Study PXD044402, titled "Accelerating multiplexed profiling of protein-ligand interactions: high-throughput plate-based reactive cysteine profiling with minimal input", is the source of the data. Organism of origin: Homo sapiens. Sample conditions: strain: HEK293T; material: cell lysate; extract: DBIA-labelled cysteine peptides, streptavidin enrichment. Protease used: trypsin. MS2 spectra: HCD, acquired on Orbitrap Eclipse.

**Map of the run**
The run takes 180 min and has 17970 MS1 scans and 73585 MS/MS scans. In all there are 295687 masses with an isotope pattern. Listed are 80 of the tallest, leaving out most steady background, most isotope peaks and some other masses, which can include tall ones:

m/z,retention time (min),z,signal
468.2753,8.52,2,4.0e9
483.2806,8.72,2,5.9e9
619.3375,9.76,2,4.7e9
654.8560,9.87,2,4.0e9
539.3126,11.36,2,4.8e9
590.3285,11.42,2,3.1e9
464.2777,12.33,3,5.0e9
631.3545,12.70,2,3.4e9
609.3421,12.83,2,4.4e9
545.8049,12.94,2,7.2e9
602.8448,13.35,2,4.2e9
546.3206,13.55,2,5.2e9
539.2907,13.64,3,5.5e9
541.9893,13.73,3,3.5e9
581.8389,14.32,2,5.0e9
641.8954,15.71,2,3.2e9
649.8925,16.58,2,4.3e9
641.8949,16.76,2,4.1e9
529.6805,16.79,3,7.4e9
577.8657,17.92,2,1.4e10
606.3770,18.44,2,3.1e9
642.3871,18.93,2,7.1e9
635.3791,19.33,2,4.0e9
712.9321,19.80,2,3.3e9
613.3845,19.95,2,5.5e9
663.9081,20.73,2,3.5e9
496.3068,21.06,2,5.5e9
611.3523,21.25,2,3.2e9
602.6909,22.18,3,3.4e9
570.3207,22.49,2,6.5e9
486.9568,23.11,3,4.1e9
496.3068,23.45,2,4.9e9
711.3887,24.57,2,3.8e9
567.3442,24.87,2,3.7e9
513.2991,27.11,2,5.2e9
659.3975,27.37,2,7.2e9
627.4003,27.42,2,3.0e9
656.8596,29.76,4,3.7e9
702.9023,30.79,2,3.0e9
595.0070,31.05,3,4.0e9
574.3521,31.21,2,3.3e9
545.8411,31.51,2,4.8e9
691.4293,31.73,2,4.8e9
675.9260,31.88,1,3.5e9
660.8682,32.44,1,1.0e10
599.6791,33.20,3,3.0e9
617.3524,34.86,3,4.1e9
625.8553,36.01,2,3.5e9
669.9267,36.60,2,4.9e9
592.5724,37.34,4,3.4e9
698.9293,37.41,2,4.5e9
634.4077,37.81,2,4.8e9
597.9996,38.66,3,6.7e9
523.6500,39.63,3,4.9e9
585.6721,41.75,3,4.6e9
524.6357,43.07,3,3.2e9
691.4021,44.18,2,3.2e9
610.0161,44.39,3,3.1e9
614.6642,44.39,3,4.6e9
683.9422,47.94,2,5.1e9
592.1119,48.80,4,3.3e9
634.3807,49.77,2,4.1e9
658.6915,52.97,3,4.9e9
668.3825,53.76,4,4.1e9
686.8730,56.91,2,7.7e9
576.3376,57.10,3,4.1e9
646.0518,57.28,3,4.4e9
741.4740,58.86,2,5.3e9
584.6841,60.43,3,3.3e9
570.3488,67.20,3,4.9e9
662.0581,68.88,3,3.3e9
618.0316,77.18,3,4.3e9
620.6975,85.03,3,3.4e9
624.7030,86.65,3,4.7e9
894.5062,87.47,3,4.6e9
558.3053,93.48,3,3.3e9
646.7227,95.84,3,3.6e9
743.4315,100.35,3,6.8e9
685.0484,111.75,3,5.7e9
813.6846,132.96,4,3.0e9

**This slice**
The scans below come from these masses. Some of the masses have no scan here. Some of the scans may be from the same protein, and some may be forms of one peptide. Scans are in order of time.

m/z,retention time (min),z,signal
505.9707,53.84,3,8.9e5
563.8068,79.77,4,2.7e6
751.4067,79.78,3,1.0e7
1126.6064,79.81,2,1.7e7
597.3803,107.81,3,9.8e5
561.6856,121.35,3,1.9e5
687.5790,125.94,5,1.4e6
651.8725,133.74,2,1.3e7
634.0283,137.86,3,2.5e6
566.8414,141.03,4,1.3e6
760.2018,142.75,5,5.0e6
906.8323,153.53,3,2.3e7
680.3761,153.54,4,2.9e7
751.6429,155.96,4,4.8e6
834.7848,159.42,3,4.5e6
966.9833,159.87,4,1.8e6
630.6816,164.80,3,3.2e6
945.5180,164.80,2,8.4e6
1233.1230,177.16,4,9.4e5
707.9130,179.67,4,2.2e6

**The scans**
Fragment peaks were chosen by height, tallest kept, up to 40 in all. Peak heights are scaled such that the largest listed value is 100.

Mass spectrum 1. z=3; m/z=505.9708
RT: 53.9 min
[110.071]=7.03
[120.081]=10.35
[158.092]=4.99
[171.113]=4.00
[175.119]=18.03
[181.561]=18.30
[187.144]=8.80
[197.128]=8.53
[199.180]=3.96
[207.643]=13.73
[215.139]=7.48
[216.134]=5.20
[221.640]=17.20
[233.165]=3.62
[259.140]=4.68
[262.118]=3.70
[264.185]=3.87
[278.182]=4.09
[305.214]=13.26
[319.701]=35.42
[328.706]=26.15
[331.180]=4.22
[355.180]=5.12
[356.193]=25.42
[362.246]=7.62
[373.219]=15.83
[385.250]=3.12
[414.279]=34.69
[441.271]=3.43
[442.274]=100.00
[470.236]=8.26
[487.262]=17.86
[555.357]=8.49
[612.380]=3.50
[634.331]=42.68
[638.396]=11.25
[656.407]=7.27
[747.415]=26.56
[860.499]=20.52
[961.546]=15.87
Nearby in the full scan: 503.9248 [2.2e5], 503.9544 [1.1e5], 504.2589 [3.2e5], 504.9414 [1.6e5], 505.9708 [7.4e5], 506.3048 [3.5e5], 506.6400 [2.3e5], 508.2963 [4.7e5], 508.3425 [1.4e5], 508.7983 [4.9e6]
Rank 1: [TMTpro]-HITLIFNPTR [0.99]
From: BOS complex subunit NOMO1 (NOMO1, Q15155) (or a close relative)
Peak identities:
[110.071]=7.03 "immonium H"
[120.081]=10.35 "immonium F"
[158.092]=4.99 "y1-NH3"
[171.113]=4.00 "?"
[175.119]=18.03 "y1"
[181.561]=18.30 "?"
[187.144]=8.80 "internal IT-CO"
[197.128]=8.53 "internal IT-H2O"
[199.180]=3.96 "?"
[207.643]=13.73 "?"
[215.139]=7.48 "internal IT"
[216.134]=5.20 "?"
[221.640]=17.20 "b1(2+)"
[233.165]=3.62 "?"
[259.140]=4.68 "y2-NH3"
[262.118]=3.70 "internal FN"
[264.185]=3.87 "?"
[278.182]=4.09 "b2(2+)"
[305.214]=13.26 "cleaved tag"
[319.701]=35.42 "b3-H2O(2+)"
[328.706]=26.15 "b3(2+)"
[331.180]=4.22 "?"
[355.180]=5.12 "?"
[356.193]=25.42 "y3-NH3"
[362.246]=7.62 "?"
[373.219]=15.83 "y3"
[385.250]=3.12 "b4(2+)"
[414.279]=34.69 "a1"
[441.271]=3.43 "?"
[442.274]=100.00 "b1"
[470.236]=8.26 "y4-NH3"
[487.262]=17.86 "y4"
[555.357]=8.49 "b2"
[612.380]=3.50 "?"
[634.331]=42.68 "y5"
[638.396]=11.25 "b3-H2O"
[656.407]=7.27 "b3"
[747.415]=26.56 "y6"
[860.499]=20.52 "y7"
[961.546]=15.87 "y8"

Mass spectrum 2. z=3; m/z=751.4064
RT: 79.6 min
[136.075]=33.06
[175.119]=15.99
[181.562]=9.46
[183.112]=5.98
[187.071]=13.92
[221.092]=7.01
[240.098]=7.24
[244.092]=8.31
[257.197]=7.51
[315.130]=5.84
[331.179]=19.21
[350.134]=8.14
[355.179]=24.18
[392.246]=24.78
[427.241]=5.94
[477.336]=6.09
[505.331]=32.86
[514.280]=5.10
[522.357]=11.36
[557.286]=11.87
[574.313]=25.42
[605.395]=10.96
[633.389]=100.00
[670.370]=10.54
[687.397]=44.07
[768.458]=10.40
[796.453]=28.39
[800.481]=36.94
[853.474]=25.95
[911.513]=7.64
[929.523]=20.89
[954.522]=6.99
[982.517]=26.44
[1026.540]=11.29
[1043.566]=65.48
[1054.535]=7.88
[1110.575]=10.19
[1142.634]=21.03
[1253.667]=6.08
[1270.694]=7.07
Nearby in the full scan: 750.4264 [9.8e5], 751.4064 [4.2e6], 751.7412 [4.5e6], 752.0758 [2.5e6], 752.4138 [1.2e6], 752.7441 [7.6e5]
Rank 1: [TMTpro]-QYLSGELEVELTPQGTLA [0.90]
From: Succinyl-CoA:3-ketoacid coenzyme A transferase 1, mitochondrial (OXCT1, P55809)
Peak identities:
[136.075]=33.06 "immonium Y"
[175.119]=15.99 "?"
[181.562]=9.46 "?"
[183.112]=5.98 "?"
[187.071]=13.92 "?"
[221.092]=7.01 "?"
[240.098]=7.24 "?"
[244.092]=8.31 "?"
[257.197]=7.51 "?"
[315.130]=5.84 "?"
[331.179]=19.21 "?"
[350.134]=8.14 "?"
[355.179]=24.18 "?"
[392.246]=24.78 "?"
[427.241]=5.94 "?"
[477.336]=6.09 "?"
[505.331]=32.86 "?"
[514.280]=5.10 "?"
[522.357]=11.36 "?"
[557.286]=11.87 "?"
[574.313]=25.42 "?"
[605.395]=10.96 "?"
[633.389]=100.00 "?"
[670.370]=10.54 "?"
[687.397]=44.07 "?"
[768.458]=10.40 "a4"
[796.453]=28.39 "b4"
[800.481]=36.94 "?"
[853.474]=25.95 "b5"
[911.513]=7.64 "?"
[929.523]=20.89 "?"
[954.522]=6.99 "a6"
[982.517]=26.44 "b6"
[1026.540]=11.29 "?"
[1043.566]=65.48 "?"
[1054.535]=7.88 "?"
[1110.575]=10.19 "?"
[1142.634]=21.03 "?"
[1253.667]=6.08 "y12-NH3"
[1270.694]=7.07 "y12"

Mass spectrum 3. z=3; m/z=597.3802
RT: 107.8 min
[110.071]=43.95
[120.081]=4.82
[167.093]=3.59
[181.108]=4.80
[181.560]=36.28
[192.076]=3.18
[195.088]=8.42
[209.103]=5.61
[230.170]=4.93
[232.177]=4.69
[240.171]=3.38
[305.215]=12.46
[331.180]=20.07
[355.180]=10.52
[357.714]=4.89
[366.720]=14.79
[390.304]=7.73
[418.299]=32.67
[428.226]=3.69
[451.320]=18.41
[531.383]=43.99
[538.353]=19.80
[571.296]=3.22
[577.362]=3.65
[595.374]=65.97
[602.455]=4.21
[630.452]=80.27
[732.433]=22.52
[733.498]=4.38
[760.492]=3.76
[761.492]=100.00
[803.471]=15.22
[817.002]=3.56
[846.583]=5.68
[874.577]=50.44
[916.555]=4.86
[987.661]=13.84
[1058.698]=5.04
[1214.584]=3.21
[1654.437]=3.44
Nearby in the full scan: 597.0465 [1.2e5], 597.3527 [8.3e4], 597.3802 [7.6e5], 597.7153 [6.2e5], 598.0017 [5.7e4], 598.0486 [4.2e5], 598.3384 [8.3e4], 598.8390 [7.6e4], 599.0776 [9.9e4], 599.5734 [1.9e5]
Rank 1: [TMTpro]-LLVMLLAHGSK[TMTpro] [0.99]
From: Arf-GAP with GTPase, ANK repeat and PH domain-containing protein 3 (AGAP3, Q96P47)
Peak identities:
[110.071]=43.95 "immonium H"
[120.081]=4.82 "?"
[167.093]=3.59 "internal HG-CO"
[181.108]=4.80 "internal AH-CO"
[181.560]=36.28 "?"
[192.076]=3.18 "?"
[195.088]=8.42 "internal HG"
[209.103]=5.61 "internal AH"
[230.170]=4.93 "?"
[232.177]=4.69 "?"
[240.171]=3.38 "?"
[305.215]=12.46 "cleaved tag"
[331.180]=20.07 "?"
[355.180]=10.52 "?"
[357.714]=4.89 "y4-H2O(2+)"
[366.720]=14.79 "y4(2+)"
[390.304]=7.73 "a1"
[418.299]=32.67 "b1"
[428.226]=3.69 "?"
[451.320]=18.41 "y1"
[531.383]=43.99 "b2"
[538.353]=19.80 "y2"
[571.296]=3.22 "?"
[577.362]=3.65 "y3-H2O"
[595.374]=65.97 "y3"
[602.455]=4.21 "a3"
[630.452]=80.27 "b3"
[732.433]=22.52 "y4"
[733.498]=4.38 "a4"
[760.492]=3.76 "?"
[761.492]=100.00 "b4"
[803.471]=15.22 "y5"
[817.002]=3.56 "?"
[846.583]=5.68 "a5"
[874.577]=50.44 "b5"
[916.555]=4.86 "y6"
[987.661]=13.84 "b6"
[1058.698]=5.04 "b7"
[1214.584]=3.21 "?"
[1654.437]=3.44 "?"

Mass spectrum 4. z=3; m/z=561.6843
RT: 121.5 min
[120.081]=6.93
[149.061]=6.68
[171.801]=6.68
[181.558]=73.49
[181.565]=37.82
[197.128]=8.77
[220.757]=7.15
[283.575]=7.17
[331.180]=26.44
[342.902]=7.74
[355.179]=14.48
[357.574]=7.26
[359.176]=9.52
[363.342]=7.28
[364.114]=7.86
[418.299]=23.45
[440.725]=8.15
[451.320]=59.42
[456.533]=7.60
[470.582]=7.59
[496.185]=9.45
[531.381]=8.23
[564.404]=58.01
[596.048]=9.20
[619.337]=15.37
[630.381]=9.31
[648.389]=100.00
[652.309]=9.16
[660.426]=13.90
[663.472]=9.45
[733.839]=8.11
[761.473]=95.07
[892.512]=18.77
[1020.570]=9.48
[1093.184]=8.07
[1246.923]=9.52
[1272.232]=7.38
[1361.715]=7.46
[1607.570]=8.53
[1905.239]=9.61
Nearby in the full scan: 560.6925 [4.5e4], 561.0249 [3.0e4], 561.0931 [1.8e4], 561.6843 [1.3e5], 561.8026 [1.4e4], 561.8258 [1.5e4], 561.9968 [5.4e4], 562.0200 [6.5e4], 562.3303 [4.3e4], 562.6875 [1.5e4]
Rank 1: [TMTpro]-ITELMQVLK[TMTpro] [0.98]
From: ATP-binding cassette sub-family D member 3 (ABCD3, P28288)
Peak identities:
[120.081]=6.93 "?"
[149.061]=6.68 "?"
[171.801]=6.68 "?"
[181.558]=73.49 "?"
[181.565]=37.82 "?"
[197.128]=8.77 "?"
[220.757]=7.15 "?"
[283.575]=7.17 "?"
[331.180]=26.44 "?"
[342.902]=7.74 "?"
[355.179]=14.48 "?"
[357.574]=7.26 "?"
[359.176]=9.52 "internal MQV"
[363.342]=7.28 "?"
[364.114]=7.86 "?"
[418.299]=23.45 "b1"
[440.725]=8.15 "?"
[451.320]=59.42 "y1"
[456.533]=7.60 "?"
[470.582]=7.59 "?"
[496.185]=9.45 "?"
[531.381]=8.23 "?"
[564.404]=58.01 "y2"
[596.048]=9.20 "?"
[619.337]=15.37 "?"
[630.381]=9.31 "b3-H2O"
[648.389]=100.00 "b3"
[652.309]=9.16 "?"
[660.426]=13.90 "?"
[663.472]=9.45 "y3"
[733.839]=8.11 "?"
[761.473]=95.07 "b4"
[892.512]=18.77 "b5"
[1020.570]=9.48 "b6"
[1093.184]=8.07 "?"
[1246.923]=9.52 "?"
[1272.232]=7.38 "?"
[1361.715]=7.46 "?"
[1607.570]=8.53 "?"
[1905.239]=9.61 "?"

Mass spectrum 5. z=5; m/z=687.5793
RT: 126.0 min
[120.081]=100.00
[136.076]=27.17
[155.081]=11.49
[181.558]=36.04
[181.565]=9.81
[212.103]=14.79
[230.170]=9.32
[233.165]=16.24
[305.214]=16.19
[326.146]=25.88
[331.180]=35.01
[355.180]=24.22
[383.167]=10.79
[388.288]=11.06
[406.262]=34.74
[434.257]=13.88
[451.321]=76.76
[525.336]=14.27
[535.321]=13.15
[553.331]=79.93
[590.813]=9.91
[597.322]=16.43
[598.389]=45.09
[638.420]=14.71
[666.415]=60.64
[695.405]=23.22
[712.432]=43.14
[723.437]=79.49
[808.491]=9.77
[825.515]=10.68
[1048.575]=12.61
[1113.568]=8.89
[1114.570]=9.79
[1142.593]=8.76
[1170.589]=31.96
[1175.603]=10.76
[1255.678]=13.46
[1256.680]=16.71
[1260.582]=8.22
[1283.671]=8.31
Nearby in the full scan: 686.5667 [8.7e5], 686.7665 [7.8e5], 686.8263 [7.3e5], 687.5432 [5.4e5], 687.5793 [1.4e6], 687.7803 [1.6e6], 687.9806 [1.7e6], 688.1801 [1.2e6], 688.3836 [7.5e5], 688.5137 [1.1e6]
Rank 1: [TMTpro]-TFIGPGGNMPGYLRPETAQGIFLNFK[TMTpro] [0.90]
From: Glycine--tRNA ligase (GARS1, P41250)
Peak identities:
[120.081]=100.00 "immonium F"
[136.076]=27.17 "immonium Y"
[155.081]=11.49 "internal GP"
[181.558]=36.04 "?"
[181.565]=9.81 "?"
[212.103]=14.79 "internal GPG"
[230.170]=9.32 "?"
[233.165]=16.24 "?"
[305.214]=16.19 "cleaved tag"
[326.146]=25.88 "internal PGGN"
[331.180]=35.01 "?"
[355.180]=24.22 "?"
[383.167]=10.79 "?"
[388.288]=11.06 "?"
[406.262]=34.74 "b1"
[434.257]=13.88 "?"
[451.321]=76.76 "y1"
[525.336]=14.27 "a2"
[535.321]=13.15 "b2-H2O"
[553.331]=79.93 "b2"
[590.813]=9.91 "?"
[597.322]=16.43 "?"
[598.389]=45.09 "y2"
[638.420]=14.71 "a3"
[666.415]=60.64 "b3"
[695.405]=23.22 "y3-NH3"
[712.432]=43.14 "y3"
[723.437]=79.49 "b4"
[808.491]=9.77 "y4-NH3"
[825.515]=10.68 "y4"
[1048.575]=12.61 "b8"
[1113.568]=8.89 "?"
[1114.570]=9.79 "?"
[1142.593]=8.76 "?"
[1170.589]=31.96 "?"
[1175.603]=10.76 "?"
[1255.678]=13.46 "?"
[1256.680]=16.71 "?"
[1260.582]=8.22 "?"
[1283.671]=8.31 "?"

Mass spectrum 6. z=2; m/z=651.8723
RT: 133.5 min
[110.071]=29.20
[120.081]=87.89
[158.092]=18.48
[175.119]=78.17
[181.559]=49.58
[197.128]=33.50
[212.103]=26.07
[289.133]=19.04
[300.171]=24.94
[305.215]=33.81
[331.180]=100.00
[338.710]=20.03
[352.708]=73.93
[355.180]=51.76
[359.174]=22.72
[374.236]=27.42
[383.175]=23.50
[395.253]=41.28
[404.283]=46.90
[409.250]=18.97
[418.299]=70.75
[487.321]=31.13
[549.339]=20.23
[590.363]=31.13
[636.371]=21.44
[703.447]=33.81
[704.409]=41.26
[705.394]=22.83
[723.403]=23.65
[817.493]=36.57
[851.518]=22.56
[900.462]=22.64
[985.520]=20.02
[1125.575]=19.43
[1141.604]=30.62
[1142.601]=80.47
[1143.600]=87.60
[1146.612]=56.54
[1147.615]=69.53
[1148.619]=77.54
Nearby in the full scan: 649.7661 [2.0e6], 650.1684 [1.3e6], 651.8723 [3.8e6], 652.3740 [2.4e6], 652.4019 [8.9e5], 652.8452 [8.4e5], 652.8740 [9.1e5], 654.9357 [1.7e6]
Rank 1: [TMTpro]-VWLFFMR [0.99]
From: Pre-mRNA-processing-splicing factor 8 (PRPF8, Q6P2Q9)
Peak identities:
[110.071]=29.20 "?"
[120.081]=87.89 "immonium F"
[158.092]=18.48 "y1-NH3"
[175.119]=78.17 "y1"
[181.559]=49.58 "?"
[197.128]=33.50 "?"
[212.103]=26.07 "?"
[289.133]=19.04 "y2-NH3"
[300.171]=24.94 "?"
[305.215]=33.81 "cleaved tag"
[331.180]=100.00 "?"
[338.710]=20.03 "?"
[352.708]=73.93 "?"
[355.180]=51.76 "?"
[359.174]=22.72 "?"
[374.236]=27.42 "?"
[383.175]=23.50 "?"
[395.253]=41.28 "?"
[404.283]=46.90 "b1"
[409.250]=18.97 "?"
[418.299]=70.75 "?"
[487.321]=31.13 "?"
[549.339]=20.23 "?"
[590.363]=31.13 "b2"
[636.371]=21.44 "?"
[703.447]=33.81 "b3"
[704.409]=41.26 "?"
[705.394]=22.83 "?"
[723.403]=23.65 "?"
[817.493]=36.57 "?"
[851.518]=22.56 "?"
[900.462]=22.64 "?"
[985.520]=20.02 "?"
[1125.575]=19.43 "?"
[1141.604]=30.62 "?"
[1142.601]=80.47 "?"
[1143.600]=87.60 "?"
[1146.612]=56.54 "?"
[1147.615]=69.53 "?"
[1148.619]=77.54 "?"

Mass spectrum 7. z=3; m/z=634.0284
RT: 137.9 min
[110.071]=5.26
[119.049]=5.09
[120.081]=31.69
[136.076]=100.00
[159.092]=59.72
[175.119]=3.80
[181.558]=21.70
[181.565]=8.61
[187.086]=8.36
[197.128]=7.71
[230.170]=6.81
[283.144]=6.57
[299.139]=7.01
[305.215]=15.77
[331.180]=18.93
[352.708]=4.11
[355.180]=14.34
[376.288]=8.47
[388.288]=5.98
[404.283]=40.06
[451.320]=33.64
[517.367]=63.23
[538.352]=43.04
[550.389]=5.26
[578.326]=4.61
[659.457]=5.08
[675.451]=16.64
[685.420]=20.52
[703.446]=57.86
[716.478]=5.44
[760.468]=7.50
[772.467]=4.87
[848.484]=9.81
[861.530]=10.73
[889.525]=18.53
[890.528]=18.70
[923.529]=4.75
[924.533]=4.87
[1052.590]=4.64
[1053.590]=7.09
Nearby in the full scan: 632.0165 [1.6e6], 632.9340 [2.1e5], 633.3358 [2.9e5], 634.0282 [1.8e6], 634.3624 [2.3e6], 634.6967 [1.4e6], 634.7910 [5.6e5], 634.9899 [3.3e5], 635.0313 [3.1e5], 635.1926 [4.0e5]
Rank 1: [TMTpro]-VLWWYYFSK[TMTpro] [0.99]
From: Very long chain fatty acid elongase 5 (ELOVL5, Q9NYP7) (or a close relative)
Peak identities:
[110.071]=5.26 "?"
[119.049]=5.09 "?"
[120.081]=31.69 "immonium F"
[136.076]=100.00 "immonium Y"
[159.092]=59.72 "immonium W"
[175.119]=3.80 "?"
[181.558]=21.70 "?"
[181.565]=8.61 "?"
[187.086]=8.36 "?"
[197.128]=7.71 "?"
[230.170]=6.81 "?"
[283.144]=6.57 "?"
[299.139]=7.01 "?"
[305.215]=15.77 "cleaved tag"
[331.180]=18.93 "?"
[352.708]=4.11 "?"
[355.180]=14.34 "?"
[376.288]=8.47 "a1"
[388.288]=5.98 "?"
[404.283]=40.06 "b1"
[451.320]=33.64 "y1"
[517.367]=63.23 "b2"
[538.352]=43.04 "y2"
[550.389]=5.26 "?"
[578.326]=4.61 "?"
[659.457]=5.08 "?"
[675.451]=16.64 "a3"
[685.420]=20.52 "y3"
[703.446]=57.86 "b3"
[716.478]=5.44 "?"
[760.468]=7.50 "?"
[772.467]=4.87 "?"
[848.484]=9.81 "y4"
[861.530]=10.73 "a4"
[889.525]=18.53 "b4"
[890.528]=18.70 "b4 iso1"
[923.529]=4.75 "?"
[924.533]=4.87 "?"
[1052.590]=4.64 "b5"
[1053.590]=7.09 "?"

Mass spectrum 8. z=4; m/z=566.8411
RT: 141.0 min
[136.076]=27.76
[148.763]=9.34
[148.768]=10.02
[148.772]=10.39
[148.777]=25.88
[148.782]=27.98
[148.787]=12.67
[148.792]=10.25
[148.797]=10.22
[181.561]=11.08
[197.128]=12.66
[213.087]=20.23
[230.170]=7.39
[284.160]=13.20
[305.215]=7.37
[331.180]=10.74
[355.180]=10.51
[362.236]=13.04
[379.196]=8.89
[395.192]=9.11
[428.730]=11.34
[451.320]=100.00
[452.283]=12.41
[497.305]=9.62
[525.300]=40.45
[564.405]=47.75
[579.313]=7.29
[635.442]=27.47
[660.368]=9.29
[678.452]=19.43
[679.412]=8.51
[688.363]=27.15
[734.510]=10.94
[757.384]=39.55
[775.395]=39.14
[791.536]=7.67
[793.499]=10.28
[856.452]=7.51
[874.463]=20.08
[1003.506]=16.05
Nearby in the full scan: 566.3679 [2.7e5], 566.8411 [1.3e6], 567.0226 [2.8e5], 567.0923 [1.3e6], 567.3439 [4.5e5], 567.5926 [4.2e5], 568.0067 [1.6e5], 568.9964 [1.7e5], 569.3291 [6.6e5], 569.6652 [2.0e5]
Rank 1: [TMTpro]-GYYSVETVTLLVALK[TMTpro] [0.99]
From: Serine/threonine-protein phosphatase 2A catalytic subunit alpha isoform (PPP2CA, P67775) (or a close relative)
Peak identities:
[136.076]=27.76 "immonium Y"
[148.763]=9.34 "?"
[148.768]=10.02 "?"
[148.772]=10.39 "?"
[148.777]=25.88 "?"
[148.782]=27.98 "?"
[148.787]=12.67 "?"
[148.792]=10.25 "?"
[148.797]=10.22 "?"
[181.561]=11.08 "?"
[197.128]=12.66 "?"
[213.087]=20.23 "?"
[230.170]=7.39 "?"
[284.160]=13.20 "?"
[305.215]=7.37 "cleaved tag"
[331.180]=10.74 "?"
[355.180]=10.51 "?"
[362.236]=13.04 "b1"
[379.196]=8.89 "?"
[395.192]=9.11 "?"
[428.730]=11.34 "?"
[451.320]=100.00 "y1"
[452.283]=12.41 "?"
[497.305]=9.62 "a2"
[525.300]=40.45 "b2"
[564.405]=47.75 "y2"
[579.313]=7.29 "?"
[635.442]=27.47 "y3"
[660.368]=9.29 "a3"
[678.452]=19.43 "?"
[679.412]=8.51 "?"
[688.363]=27.15 "b3"
[734.510]=10.94 "y4"
[757.384]=39.55 "b4-H2O"
[775.395]=39.14 "b4"
[791.536]=7.67 "?"
[793.499]=10.28 "?"
[856.452]=7.51 "b5-H2O"
[874.463]=20.08 "b5"
[1003.506]=16.05 "b6"

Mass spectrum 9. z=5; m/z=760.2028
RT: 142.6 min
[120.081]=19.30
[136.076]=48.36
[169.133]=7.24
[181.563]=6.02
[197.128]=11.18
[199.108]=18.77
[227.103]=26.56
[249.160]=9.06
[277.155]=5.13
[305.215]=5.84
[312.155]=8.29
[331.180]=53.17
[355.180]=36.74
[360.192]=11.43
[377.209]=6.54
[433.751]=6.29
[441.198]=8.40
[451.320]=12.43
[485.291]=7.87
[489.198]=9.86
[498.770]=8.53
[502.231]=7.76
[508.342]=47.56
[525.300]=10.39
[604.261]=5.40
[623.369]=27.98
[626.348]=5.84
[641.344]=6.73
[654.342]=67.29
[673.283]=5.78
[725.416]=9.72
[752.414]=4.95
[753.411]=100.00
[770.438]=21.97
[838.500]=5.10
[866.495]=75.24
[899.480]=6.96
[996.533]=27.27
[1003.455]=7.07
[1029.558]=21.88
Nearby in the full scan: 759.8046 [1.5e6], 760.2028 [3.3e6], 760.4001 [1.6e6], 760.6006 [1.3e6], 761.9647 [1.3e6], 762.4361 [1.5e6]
Rank 1: not identified

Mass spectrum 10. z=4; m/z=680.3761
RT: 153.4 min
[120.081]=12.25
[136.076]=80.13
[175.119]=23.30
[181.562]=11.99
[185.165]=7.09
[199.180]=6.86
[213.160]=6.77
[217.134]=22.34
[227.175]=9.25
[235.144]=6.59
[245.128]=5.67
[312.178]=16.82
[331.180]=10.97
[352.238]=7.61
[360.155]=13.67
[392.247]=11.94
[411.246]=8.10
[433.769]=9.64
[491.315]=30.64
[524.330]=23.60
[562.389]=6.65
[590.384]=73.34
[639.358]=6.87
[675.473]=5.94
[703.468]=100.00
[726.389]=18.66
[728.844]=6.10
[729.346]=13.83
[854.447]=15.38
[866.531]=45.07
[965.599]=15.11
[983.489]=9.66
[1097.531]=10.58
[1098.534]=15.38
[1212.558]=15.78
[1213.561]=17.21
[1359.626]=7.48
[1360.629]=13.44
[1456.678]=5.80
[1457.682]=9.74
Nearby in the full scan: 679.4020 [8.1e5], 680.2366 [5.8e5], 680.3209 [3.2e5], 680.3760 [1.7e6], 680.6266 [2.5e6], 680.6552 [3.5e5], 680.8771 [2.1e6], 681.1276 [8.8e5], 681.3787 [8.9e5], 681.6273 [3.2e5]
Rank 1: [TMTpro]-SVVLYVILAPFDNEQSDLVHR [0.99]
From: 26S proteasome non-ATPase regulatory subunit 12 (PSMD12, O00232)
Peak identities:
[120.081]=12.25 "immonium F"
[136.076]=80.13 "immonium Y"
[175.119]=23.30 "y1"
[181.562]=11.99 "?"
[185.165]=7.09 "internal VL-CO"
[199.180]=6.86 "internal IL-CO"
[213.160]=6.77 "internal VL"
[217.134]=22.34 "internal PF-CO"
[227.175]=9.25 "internal IL"
[235.144]=6.59 "?"
[245.128]=5.67 "internal PF"
[312.178]=16.82 "y2"
[331.180]=10.97 "?"
[352.238]=7.61 "?"
[360.155]=13.67 "internal PFD"
[392.247]=11.94 "b1"
[411.246]=8.10 "y3"
[433.769]=9.64 "?"
[491.315]=30.64 "b2"
[524.330]=23.60 "y4"
[562.389]=6.65 "a3"
[590.384]=73.34 "b3"
[639.358]=6.87 "y5"
[675.473]=5.94 "a4"
[703.468]=100.00 "b4"
[726.389]=18.66 "y6"
[728.844]=6.10 "y12(2+)"
[729.346]=13.83 "?"
[854.447]=15.38 "y7"
[866.531]=45.07 "b5"
[965.599]=15.11 "b6"
[983.489]=9.66 "y8"
[1097.531]=10.58 "y9"
[1098.534]=15.38 "?"
[1212.558]=15.78 "y10"
[1213.561]=17.21 "y10 iso1"
[1359.626]=7.48 "y11"
[1360.629]=13.44 "?"
[1456.678]=5.80 "y12"
[1457.682]=9.74 "y12 iso1"

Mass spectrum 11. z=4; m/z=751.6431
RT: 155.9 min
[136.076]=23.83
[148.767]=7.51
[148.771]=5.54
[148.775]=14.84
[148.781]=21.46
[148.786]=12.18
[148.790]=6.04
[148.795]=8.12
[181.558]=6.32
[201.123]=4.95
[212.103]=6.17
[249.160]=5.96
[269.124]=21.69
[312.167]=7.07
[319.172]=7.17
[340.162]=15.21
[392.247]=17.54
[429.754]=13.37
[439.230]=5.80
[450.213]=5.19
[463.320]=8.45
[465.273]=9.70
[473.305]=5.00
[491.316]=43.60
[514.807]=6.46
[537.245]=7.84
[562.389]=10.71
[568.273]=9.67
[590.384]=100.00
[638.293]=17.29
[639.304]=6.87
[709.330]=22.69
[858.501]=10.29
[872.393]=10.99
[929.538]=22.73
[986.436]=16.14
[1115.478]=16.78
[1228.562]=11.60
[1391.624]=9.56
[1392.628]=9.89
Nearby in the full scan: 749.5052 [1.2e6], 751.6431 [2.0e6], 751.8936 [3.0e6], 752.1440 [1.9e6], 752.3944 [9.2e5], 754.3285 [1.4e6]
Rank 1: [TMTpro]-SVVPGGGAVEAALSIYLENYATSMGSR [0.99]
From: T-complex protein 1 subunit alpha (TCP1, P17987)
Peak identities:
[136.076]=23.83 "immonium Y"
[148.767]=7.51 "?"
[148.771]=5.54 "?"
[148.775]=14.84 "?"
[148.781]=21.46 "?"
[148.786]=12.18 "?"
[148.790]=6.04 "?"
[148.795]=8.12 "?"
[181.558]=6.32 "?"
[201.123]=4.95 "internal LS"
[212.103]=6.17 "internal PGG"
[249.160]=5.96 "?"
[269.124]=21.69 "y5(2+)"
[312.167]=7.07 "?"
[319.172]=7.17 "y3"
[340.162]=15.21 "internal PGGGA"
[392.247]=17.54 "b1"
[429.754]=13.37 "?"
[439.230]=5.80 "internal PGGGAV"
[450.213]=5.19 "y4"
[463.320]=8.45 "a2"
[465.273]=9.70 "?"
[473.305]=5.00 "b2-H2O"
[491.316]=43.60 "b2"
[514.807]=6.46 "?"
[537.245]=7.84 "y5"
[562.389]=10.71 "a3"
[568.273]=9.67 "?"
[590.384]=100.00 "b3"
[638.293]=17.29 "y6"
[639.304]=6.87 "y6 iso1"
[709.330]=22.69 "y7"
[858.501]=10.29 "b7"
[872.393]=10.99 "y8"
[929.538]=22.73 "b8"
[986.436]=16.14 "y9"
[1115.478]=16.78 "y10"
[1228.562]=11.60 "y11"
[1391.624]=9.56 "y12"
[1392.628]=9.89 "y12 iso1"

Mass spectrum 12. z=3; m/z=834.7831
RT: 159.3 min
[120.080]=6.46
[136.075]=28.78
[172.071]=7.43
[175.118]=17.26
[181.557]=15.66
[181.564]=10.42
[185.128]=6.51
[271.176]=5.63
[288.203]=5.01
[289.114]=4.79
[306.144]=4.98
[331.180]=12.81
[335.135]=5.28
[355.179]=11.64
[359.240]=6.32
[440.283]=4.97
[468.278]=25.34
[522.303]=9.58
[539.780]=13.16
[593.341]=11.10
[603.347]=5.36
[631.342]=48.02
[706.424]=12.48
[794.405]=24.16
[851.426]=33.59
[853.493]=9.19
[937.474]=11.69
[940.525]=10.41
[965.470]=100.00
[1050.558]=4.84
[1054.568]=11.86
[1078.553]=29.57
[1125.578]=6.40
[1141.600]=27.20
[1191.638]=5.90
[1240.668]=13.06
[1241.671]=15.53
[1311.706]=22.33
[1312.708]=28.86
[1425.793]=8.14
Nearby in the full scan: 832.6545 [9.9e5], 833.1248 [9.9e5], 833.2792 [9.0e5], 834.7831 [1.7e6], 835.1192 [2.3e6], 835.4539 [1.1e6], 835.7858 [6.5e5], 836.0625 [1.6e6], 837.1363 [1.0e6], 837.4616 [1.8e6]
Rank 1: [TMTpro]-YYYGNLIAVSNSFLAYAIR [0.99]
From: Enhancer of mRNA-decapping protein 4 (EDC4, Q6P2E9)
Peak identities:
[120.080]=6.46 "immonium F"
[136.075]=28.78 "immonium Y"
[172.071]=7.43 "internal GN"
[175.118]=17.26 "y1"
[181.557]=15.66 "?"
[181.564]=10.42 "?"
[185.128]=6.51 "internal IA"
[271.176]=5.63 "y2-NH3"
[288.203]=5.01 "y2"
[289.114]=4.79 "internal SNS"
[306.144]=4.98 "internal AYA"
[331.180]=12.81 "?"
[335.135]=5.28 "internal YGN"
[355.179]=11.64 "?"
[359.240]=6.32 "y3"
[440.283]=4.97 "a1"
[468.278]=25.34 "b1"
[522.303]=9.58 "y4"
[539.780]=13.16 "?"
[593.341]=11.10 "y5"
[603.347]=5.36 "a2"
[631.342]=48.02 "b2"
[706.424]=12.48 "y6"
[794.405]=24.16 "b3"
[851.426]=33.59 "b4"
[853.493]=9.19 "y7"
[937.474]=11.69 "a5"
[940.525]=10.41 "y8"
[965.470]=100.00 "b5"
[1050.558]=4.84 "a6"
[1054.568]=11.86 "y9"
[1078.553]=29.57 "b6"
[1125.578]=6.40 "?"
[1141.600]=27.20 "y10"
[1191.638]=5.90 "b7"
[1240.668]=13.06 "y11"
[1241.671]=15.53 "y11 iso1"
[1311.706]=22.33 "y12"
[1312.708]=28.86 "y12 iso1"
[1425.793]=8.14 "?"

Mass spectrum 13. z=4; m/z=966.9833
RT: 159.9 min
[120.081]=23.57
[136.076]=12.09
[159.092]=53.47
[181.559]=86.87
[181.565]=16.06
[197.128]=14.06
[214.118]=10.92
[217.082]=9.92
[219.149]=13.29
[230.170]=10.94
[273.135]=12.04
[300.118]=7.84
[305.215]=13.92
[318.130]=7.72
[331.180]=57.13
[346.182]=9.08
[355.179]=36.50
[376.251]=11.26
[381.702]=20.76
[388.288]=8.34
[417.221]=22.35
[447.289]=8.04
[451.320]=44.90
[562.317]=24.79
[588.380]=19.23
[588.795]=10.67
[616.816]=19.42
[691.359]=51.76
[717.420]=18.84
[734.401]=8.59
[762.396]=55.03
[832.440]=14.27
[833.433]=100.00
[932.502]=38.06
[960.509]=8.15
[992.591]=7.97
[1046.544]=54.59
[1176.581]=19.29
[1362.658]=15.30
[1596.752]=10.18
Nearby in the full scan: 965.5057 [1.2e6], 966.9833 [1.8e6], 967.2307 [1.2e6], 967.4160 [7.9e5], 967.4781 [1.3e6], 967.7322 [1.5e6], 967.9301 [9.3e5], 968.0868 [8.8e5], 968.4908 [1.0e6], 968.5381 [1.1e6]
Rank 1: [TMTpro]-AADEAAVNWVFVTDTLNFSFWSEQDEHK[TMTpro] [0.99]
From: Queuosine 5'-phosphate N-glycosylase/hydrolase (QNG1, Q5T6V5)
Peak identities:
[120.081]=23.57 "immonium F"
[136.076]=12.09 "?"
[159.092]=53.47 "immonium W"
[181.559]=86.87 "?"
[181.565]=16.06 "?"
[197.128]=14.06 "?"
[214.118]=10.92 "internal VN"
[217.082]=9.92 "internal TD"
[219.149]=13.29 "?"
[230.170]=10.94 "?"
[273.135]=12.04 "?"
[300.118]=7.84 "internal TDT-H2O"
[305.215]=13.92 "cleaved tag"
[318.130]=7.72 "internal TDT"
[331.180]=57.13 "?"
[346.182]=9.08 "?"
[355.179]=36.50 "?"
[376.251]=11.26 "b1"
[381.702]=20.76 "?"
[388.288]=8.34 "?"
[417.221]=22.35 "?"
[447.289]=8.04 "b2"
[451.320]=44.90 "y1"
[562.317]=24.79 "b3"
[588.380]=19.23 "y2"
[588.795]=10.67 "y7(2+)"
[616.816]=19.42 "?"
[691.359]=51.76 "b4"
[717.420]=18.84 "y3"
[734.401]=8.59 "a5"
[762.396]=55.03 "b5"
[832.440]=14.27 "?"
[833.433]=100.00 "b6"
[932.502]=38.06 "b7"
[960.509]=8.15 "y5"
[992.591]=7.97 "?"
[1046.544]=54.59 "b8"
[1176.581]=19.29 "y7"
[1362.658]=15.30 "y8"
[1596.752]=10.18 "y10"

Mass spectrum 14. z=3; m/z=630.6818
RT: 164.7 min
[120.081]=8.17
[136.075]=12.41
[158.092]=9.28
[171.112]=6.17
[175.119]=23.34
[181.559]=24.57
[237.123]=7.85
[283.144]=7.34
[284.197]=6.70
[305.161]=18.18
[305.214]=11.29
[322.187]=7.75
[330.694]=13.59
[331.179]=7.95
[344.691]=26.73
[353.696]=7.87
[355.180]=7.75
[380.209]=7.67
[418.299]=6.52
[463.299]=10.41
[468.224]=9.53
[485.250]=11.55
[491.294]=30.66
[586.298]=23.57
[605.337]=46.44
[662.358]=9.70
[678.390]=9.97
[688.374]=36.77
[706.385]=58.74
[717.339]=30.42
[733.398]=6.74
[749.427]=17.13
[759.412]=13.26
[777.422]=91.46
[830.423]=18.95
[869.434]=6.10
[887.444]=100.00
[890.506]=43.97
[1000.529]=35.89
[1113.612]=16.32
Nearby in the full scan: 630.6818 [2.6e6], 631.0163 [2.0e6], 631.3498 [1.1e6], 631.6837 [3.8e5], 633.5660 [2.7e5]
Rank 1: [TMTpro]-WNTALIGLMTYFR [0.99]
From: Pre-mRNA-processing-splicing factor 8 (PRPF8, Q6P2Q9)
Peak identities:
[120.081]=8.17 "immonium F"
[136.075]=12.41 "immonium Y"
[158.092]=9.28 "y1-NH3"
[171.112]=6.17 "internal IG"
[175.119]=23.34 "y1"
[181.559]=24.57 "?"
[237.123]=7.85 "?"
[283.144]=7.34 "?"
[284.197]=6.70 "internal LIG"
[305.161]=18.18 "y2-NH3"
[305.214]=11.29 "cleaved tag"
[322.187]=7.75 "y2"
[330.694]=13.59 "?"
[331.179]=7.95 "?"
[344.691]=26.73 "?"
[353.696]=7.87 "?"
[355.180]=7.75 "?"
[380.209]=7.67 "?"
[418.299]=6.52 "?"
[463.299]=10.41 "a1"
[468.224]=9.53 "y3-NH3"
[485.250]=11.55 "y3"
[491.294]=30.66 "b1"
[586.298]=23.57 "y4"
[605.337]=46.44 "b2"
[662.358]=9.70 "?"
[678.390]=9.97 "a3"
[688.374]=36.77 "b3-H2O"
[706.385]=58.74 "b3"
[717.339]=30.42 "y5"
[733.398]=6.74 "?"
[749.427]=17.13 "a4"
[759.412]=13.26 "b4-H2O"
[777.422]=91.46 "b4"
[830.423]=18.95 "y6"
[869.434]=6.10 "y7-H2O"
[887.444]=100.00 "y7"
[890.506]=43.97 "b5"
[1000.529]=35.89 "y8"
[1113.612]=16.32 "y9"

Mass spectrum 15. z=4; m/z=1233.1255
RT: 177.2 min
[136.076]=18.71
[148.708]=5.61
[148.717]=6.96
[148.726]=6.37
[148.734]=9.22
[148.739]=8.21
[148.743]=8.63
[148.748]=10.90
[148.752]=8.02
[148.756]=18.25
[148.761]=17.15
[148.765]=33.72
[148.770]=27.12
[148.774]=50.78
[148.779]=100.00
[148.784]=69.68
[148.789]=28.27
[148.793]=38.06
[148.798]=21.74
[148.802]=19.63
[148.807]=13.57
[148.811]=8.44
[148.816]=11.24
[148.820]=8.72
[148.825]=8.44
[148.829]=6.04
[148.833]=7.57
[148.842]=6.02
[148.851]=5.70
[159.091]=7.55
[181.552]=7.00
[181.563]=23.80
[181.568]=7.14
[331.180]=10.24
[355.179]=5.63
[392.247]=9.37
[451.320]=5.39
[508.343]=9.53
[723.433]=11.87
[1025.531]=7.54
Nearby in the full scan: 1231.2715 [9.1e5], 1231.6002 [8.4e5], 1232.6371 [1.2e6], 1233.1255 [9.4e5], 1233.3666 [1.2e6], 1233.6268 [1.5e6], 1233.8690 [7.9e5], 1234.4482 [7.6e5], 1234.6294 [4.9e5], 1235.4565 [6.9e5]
Rank 1: [TMTpro]-SPLMYEWYQEYYVGAAHGLAGIYYYLM[Oxidation]QPSLQVSQGK[TMTpro] selected as M+1 [0.50] / [TMTpro]-SPLM[Oxidation]YEWYQEYYVGAAHGLAGIYYYLMQPSLQVSQGK[TMTpro] selected as M+1 [0.05]
The peaks do not settle the modification site.
From: Glutathione S-transferase LANCL1 (LANCL1, O43813), if the peptide is right
Peak identities under the best match:
[136.076]=18.71 "immonium Y"
[148.708]=5.61 "?"
[148.717]=6.96 "?"
[148.726]=6.37 "?"
[148.734]=9.22 "?"
[148.739]=8.21 "?"
[148.743]=8.63 "?"
[148.748]=10.90 "?"
[148.752]=8.02 "?"
[148.756]=18.25 "?"
[148.761]=17.15 "?"
[148.765]=33.72 "?"
[148.770]=27.12 "?"
[148.774]=50.78 "?"
[148.779]=100.00 "?"
[148.784]=69.68 "?"
[148.789]=28.27 "?"
[148.793]=38.06 "?"
[148.798]=21.74 "?"
[148.802]=19.63 "?"
[148.807]=13.57 "?"
[148.811]=8.44 "?"
[148.816]=11.24 "?"
[148.820]=8.72 "?"
[148.825]=8.44 "?"
[148.829]=6.04 "?"
[148.833]=7.57 "?"
[148.842]=6.02 "?"
[148.851]=5.70 "?"
[159.091]=7.55 "immonium W"
[181.552]=7.00 "?"
[181.563]=23.80 "?"
[181.568]=7.14 "?"
[331.180]=10.24 "?"
[355.179]=5.63 "?"
[392.247]=9.37 "b1"
[451.320]=5.39 "y1"
[508.343]=9.53 "y2"
[723.433]=11.87 "y4"
[1025.531]=7.54 "b6"

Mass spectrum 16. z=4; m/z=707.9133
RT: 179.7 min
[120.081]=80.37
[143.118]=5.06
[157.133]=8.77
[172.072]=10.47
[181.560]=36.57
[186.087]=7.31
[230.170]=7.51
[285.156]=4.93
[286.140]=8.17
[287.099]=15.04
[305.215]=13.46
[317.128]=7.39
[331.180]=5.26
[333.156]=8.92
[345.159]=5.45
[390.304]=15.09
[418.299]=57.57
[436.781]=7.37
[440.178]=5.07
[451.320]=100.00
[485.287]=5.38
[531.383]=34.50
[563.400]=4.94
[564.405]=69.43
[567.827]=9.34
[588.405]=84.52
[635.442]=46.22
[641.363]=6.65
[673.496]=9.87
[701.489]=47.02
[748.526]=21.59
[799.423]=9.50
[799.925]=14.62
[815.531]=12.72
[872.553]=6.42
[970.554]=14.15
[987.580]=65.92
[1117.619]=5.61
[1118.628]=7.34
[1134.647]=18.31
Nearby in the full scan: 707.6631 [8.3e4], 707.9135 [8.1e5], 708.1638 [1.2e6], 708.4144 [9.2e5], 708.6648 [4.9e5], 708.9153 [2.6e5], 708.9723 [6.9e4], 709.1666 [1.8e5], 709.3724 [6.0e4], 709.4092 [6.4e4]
Rank 1: [TMTpro]-IIGINGDFFANMVVDAVLAIK[TMTpro] [0.99]
From: T-complex protein 1 subunit alpha (TCP1, P17987)
Peak identities:
[120.081]=80.37 "immonium F"
[143.118]=5.06 "?"
[157.133]=8.77 "?"
[172.072]=10.47 "internal NG"
[181.560]=36.57 "?"
[186.087]=7.31 "internal AN"
[230.170]=7.51 "?"
[285.156]=4.93 "internal GIN"
[286.140]=8.17 "internal VDA"
[287.099]=15.04 "internal NGD"
[305.215]=13.46 "cleaved tag"
[317.128]=7.39 "internal ANM"
[331.180]=5.26 "?"
[333.156]=8.92 "internal FAN"
[345.159]=5.45 "internal NMV"
[390.304]=15.09 "a1"
[418.299]=57.57 "b1"
[436.781]=7.37 "?"
[440.178]=5.07 "?"
[451.320]=100.00 "y1"
[485.287]=5.38 "?"
[531.383]=34.50 "b2"
[563.400]=4.94 "?"
[564.405]=69.43 "y2"
[567.827]=9.34 "?"
[588.405]=84.52 "b3"
[635.442]=46.22 "y3"
[641.363]=6.65 "?"
[673.496]=9.87 "a4"
[701.489]=47.02 "b4"
[748.526]=21.59 "y4"
[799.423]=9.50 "?"
[799.925]=14.62 "?"
[815.531]=12.72 "b5"
[872.553]=6.42 "b6"
[970.554]=14.15 "b7-NH3"
[987.580]=65.92 "b7"
[1117.619]=5.61 "b8-NH3"
[1118.628]=7.34 "b8-NH3 iso1"
[1134.647]=18.31 "b8"

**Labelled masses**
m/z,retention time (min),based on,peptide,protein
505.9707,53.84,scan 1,[TMTpro]-HITLIFNPTR,NOMO1 (or a close relative)
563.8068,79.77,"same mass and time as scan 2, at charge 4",[TMTpro]-QYLSGELEVELTPQGTLA,OXCT1
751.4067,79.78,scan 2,[TMTpro]-QYLSGELEVELTPQGTLA,OXCT1
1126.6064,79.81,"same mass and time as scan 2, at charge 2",[TMTpro]-QYLSGELEVELTPQGTLA,OXCT1
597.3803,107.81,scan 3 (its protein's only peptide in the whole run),[TMTpro]-LLVMLLAHGSK[TMTpro],AGAP3 (rests on one peptide)
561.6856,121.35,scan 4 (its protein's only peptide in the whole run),[TMTpro]-ITELMQVLK[TMTpro],ABCD3 (rests on one peptide)
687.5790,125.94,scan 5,[TMTpro]-TFIGPGGNMPGYLRPETAQGIFLNFK[TMTpro],GARS1
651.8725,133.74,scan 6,[TMTpro]-VWLFFMR,PRPF8
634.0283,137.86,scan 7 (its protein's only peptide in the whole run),[TMTpro]-VLWWYYFSK[TMTpro],ELOVL5 (or a close relative) (rests on one peptide)
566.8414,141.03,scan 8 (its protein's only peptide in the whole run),[TMTpro]-GYYSVETVTLLVALK[TMTpro],PPP2CA (or a close relative) (rests on one peptide)
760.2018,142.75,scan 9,unlabelled,-
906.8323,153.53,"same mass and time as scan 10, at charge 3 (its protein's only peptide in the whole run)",[TMTpro]-SVVLYVILAPFDNEQSDLVHR,PSMD12 (rests on one peptide)
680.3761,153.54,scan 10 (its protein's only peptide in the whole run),[TMTpro]-SVVLYVILAPFDNEQSDLVHR,PSMD12 (rests on one peptide)
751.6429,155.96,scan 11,[TMTpro]-SVVPGGGAVEAALSIYLENYATSMGSR,TCP1
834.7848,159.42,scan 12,[TMTpro]-YYYGNLIAVSNSFLAYAIR,EDC4
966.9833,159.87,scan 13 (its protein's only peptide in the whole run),[TMTpro]-AADEAAVNWVFVTDTLNFSFWSEQDEHK[TMTpro],QNG1 (rests on one peptide)
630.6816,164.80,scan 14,[TMTpro]-WNTALIGLMTYFR,PRPF8
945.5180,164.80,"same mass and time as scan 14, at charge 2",[TMTpro]-WNTALIGLMTYFR,PRPF8
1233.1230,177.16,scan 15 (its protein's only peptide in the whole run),[TMTpro]-SPLMYEWYQEYYVGAAHGLAGIYYYLM[Oxidation]QPSLQVSQGK[TMTpro] selected as M+1 (uncertain),"LANCL1, if the peptide is right (rests on one peptide)"
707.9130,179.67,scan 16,[TMTpro]-IIGINGDFFANMVVDAVLAIK[TMTpro],TCP1

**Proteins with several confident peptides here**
- Scans 6 and 14: 2 peptides of Pre-mRNA-processing-splicing factor 8 (PRPF8, Q6P2Q9). These scans cover residues 636-642 and 1263-1275 of its 2335 residues.
- Scans 11 and 16: 2 peptides of T-complex protein 1 subunit alpha (TCP1, P17987). These scans cover residues 160-180 and 407-433 of its 556 residues.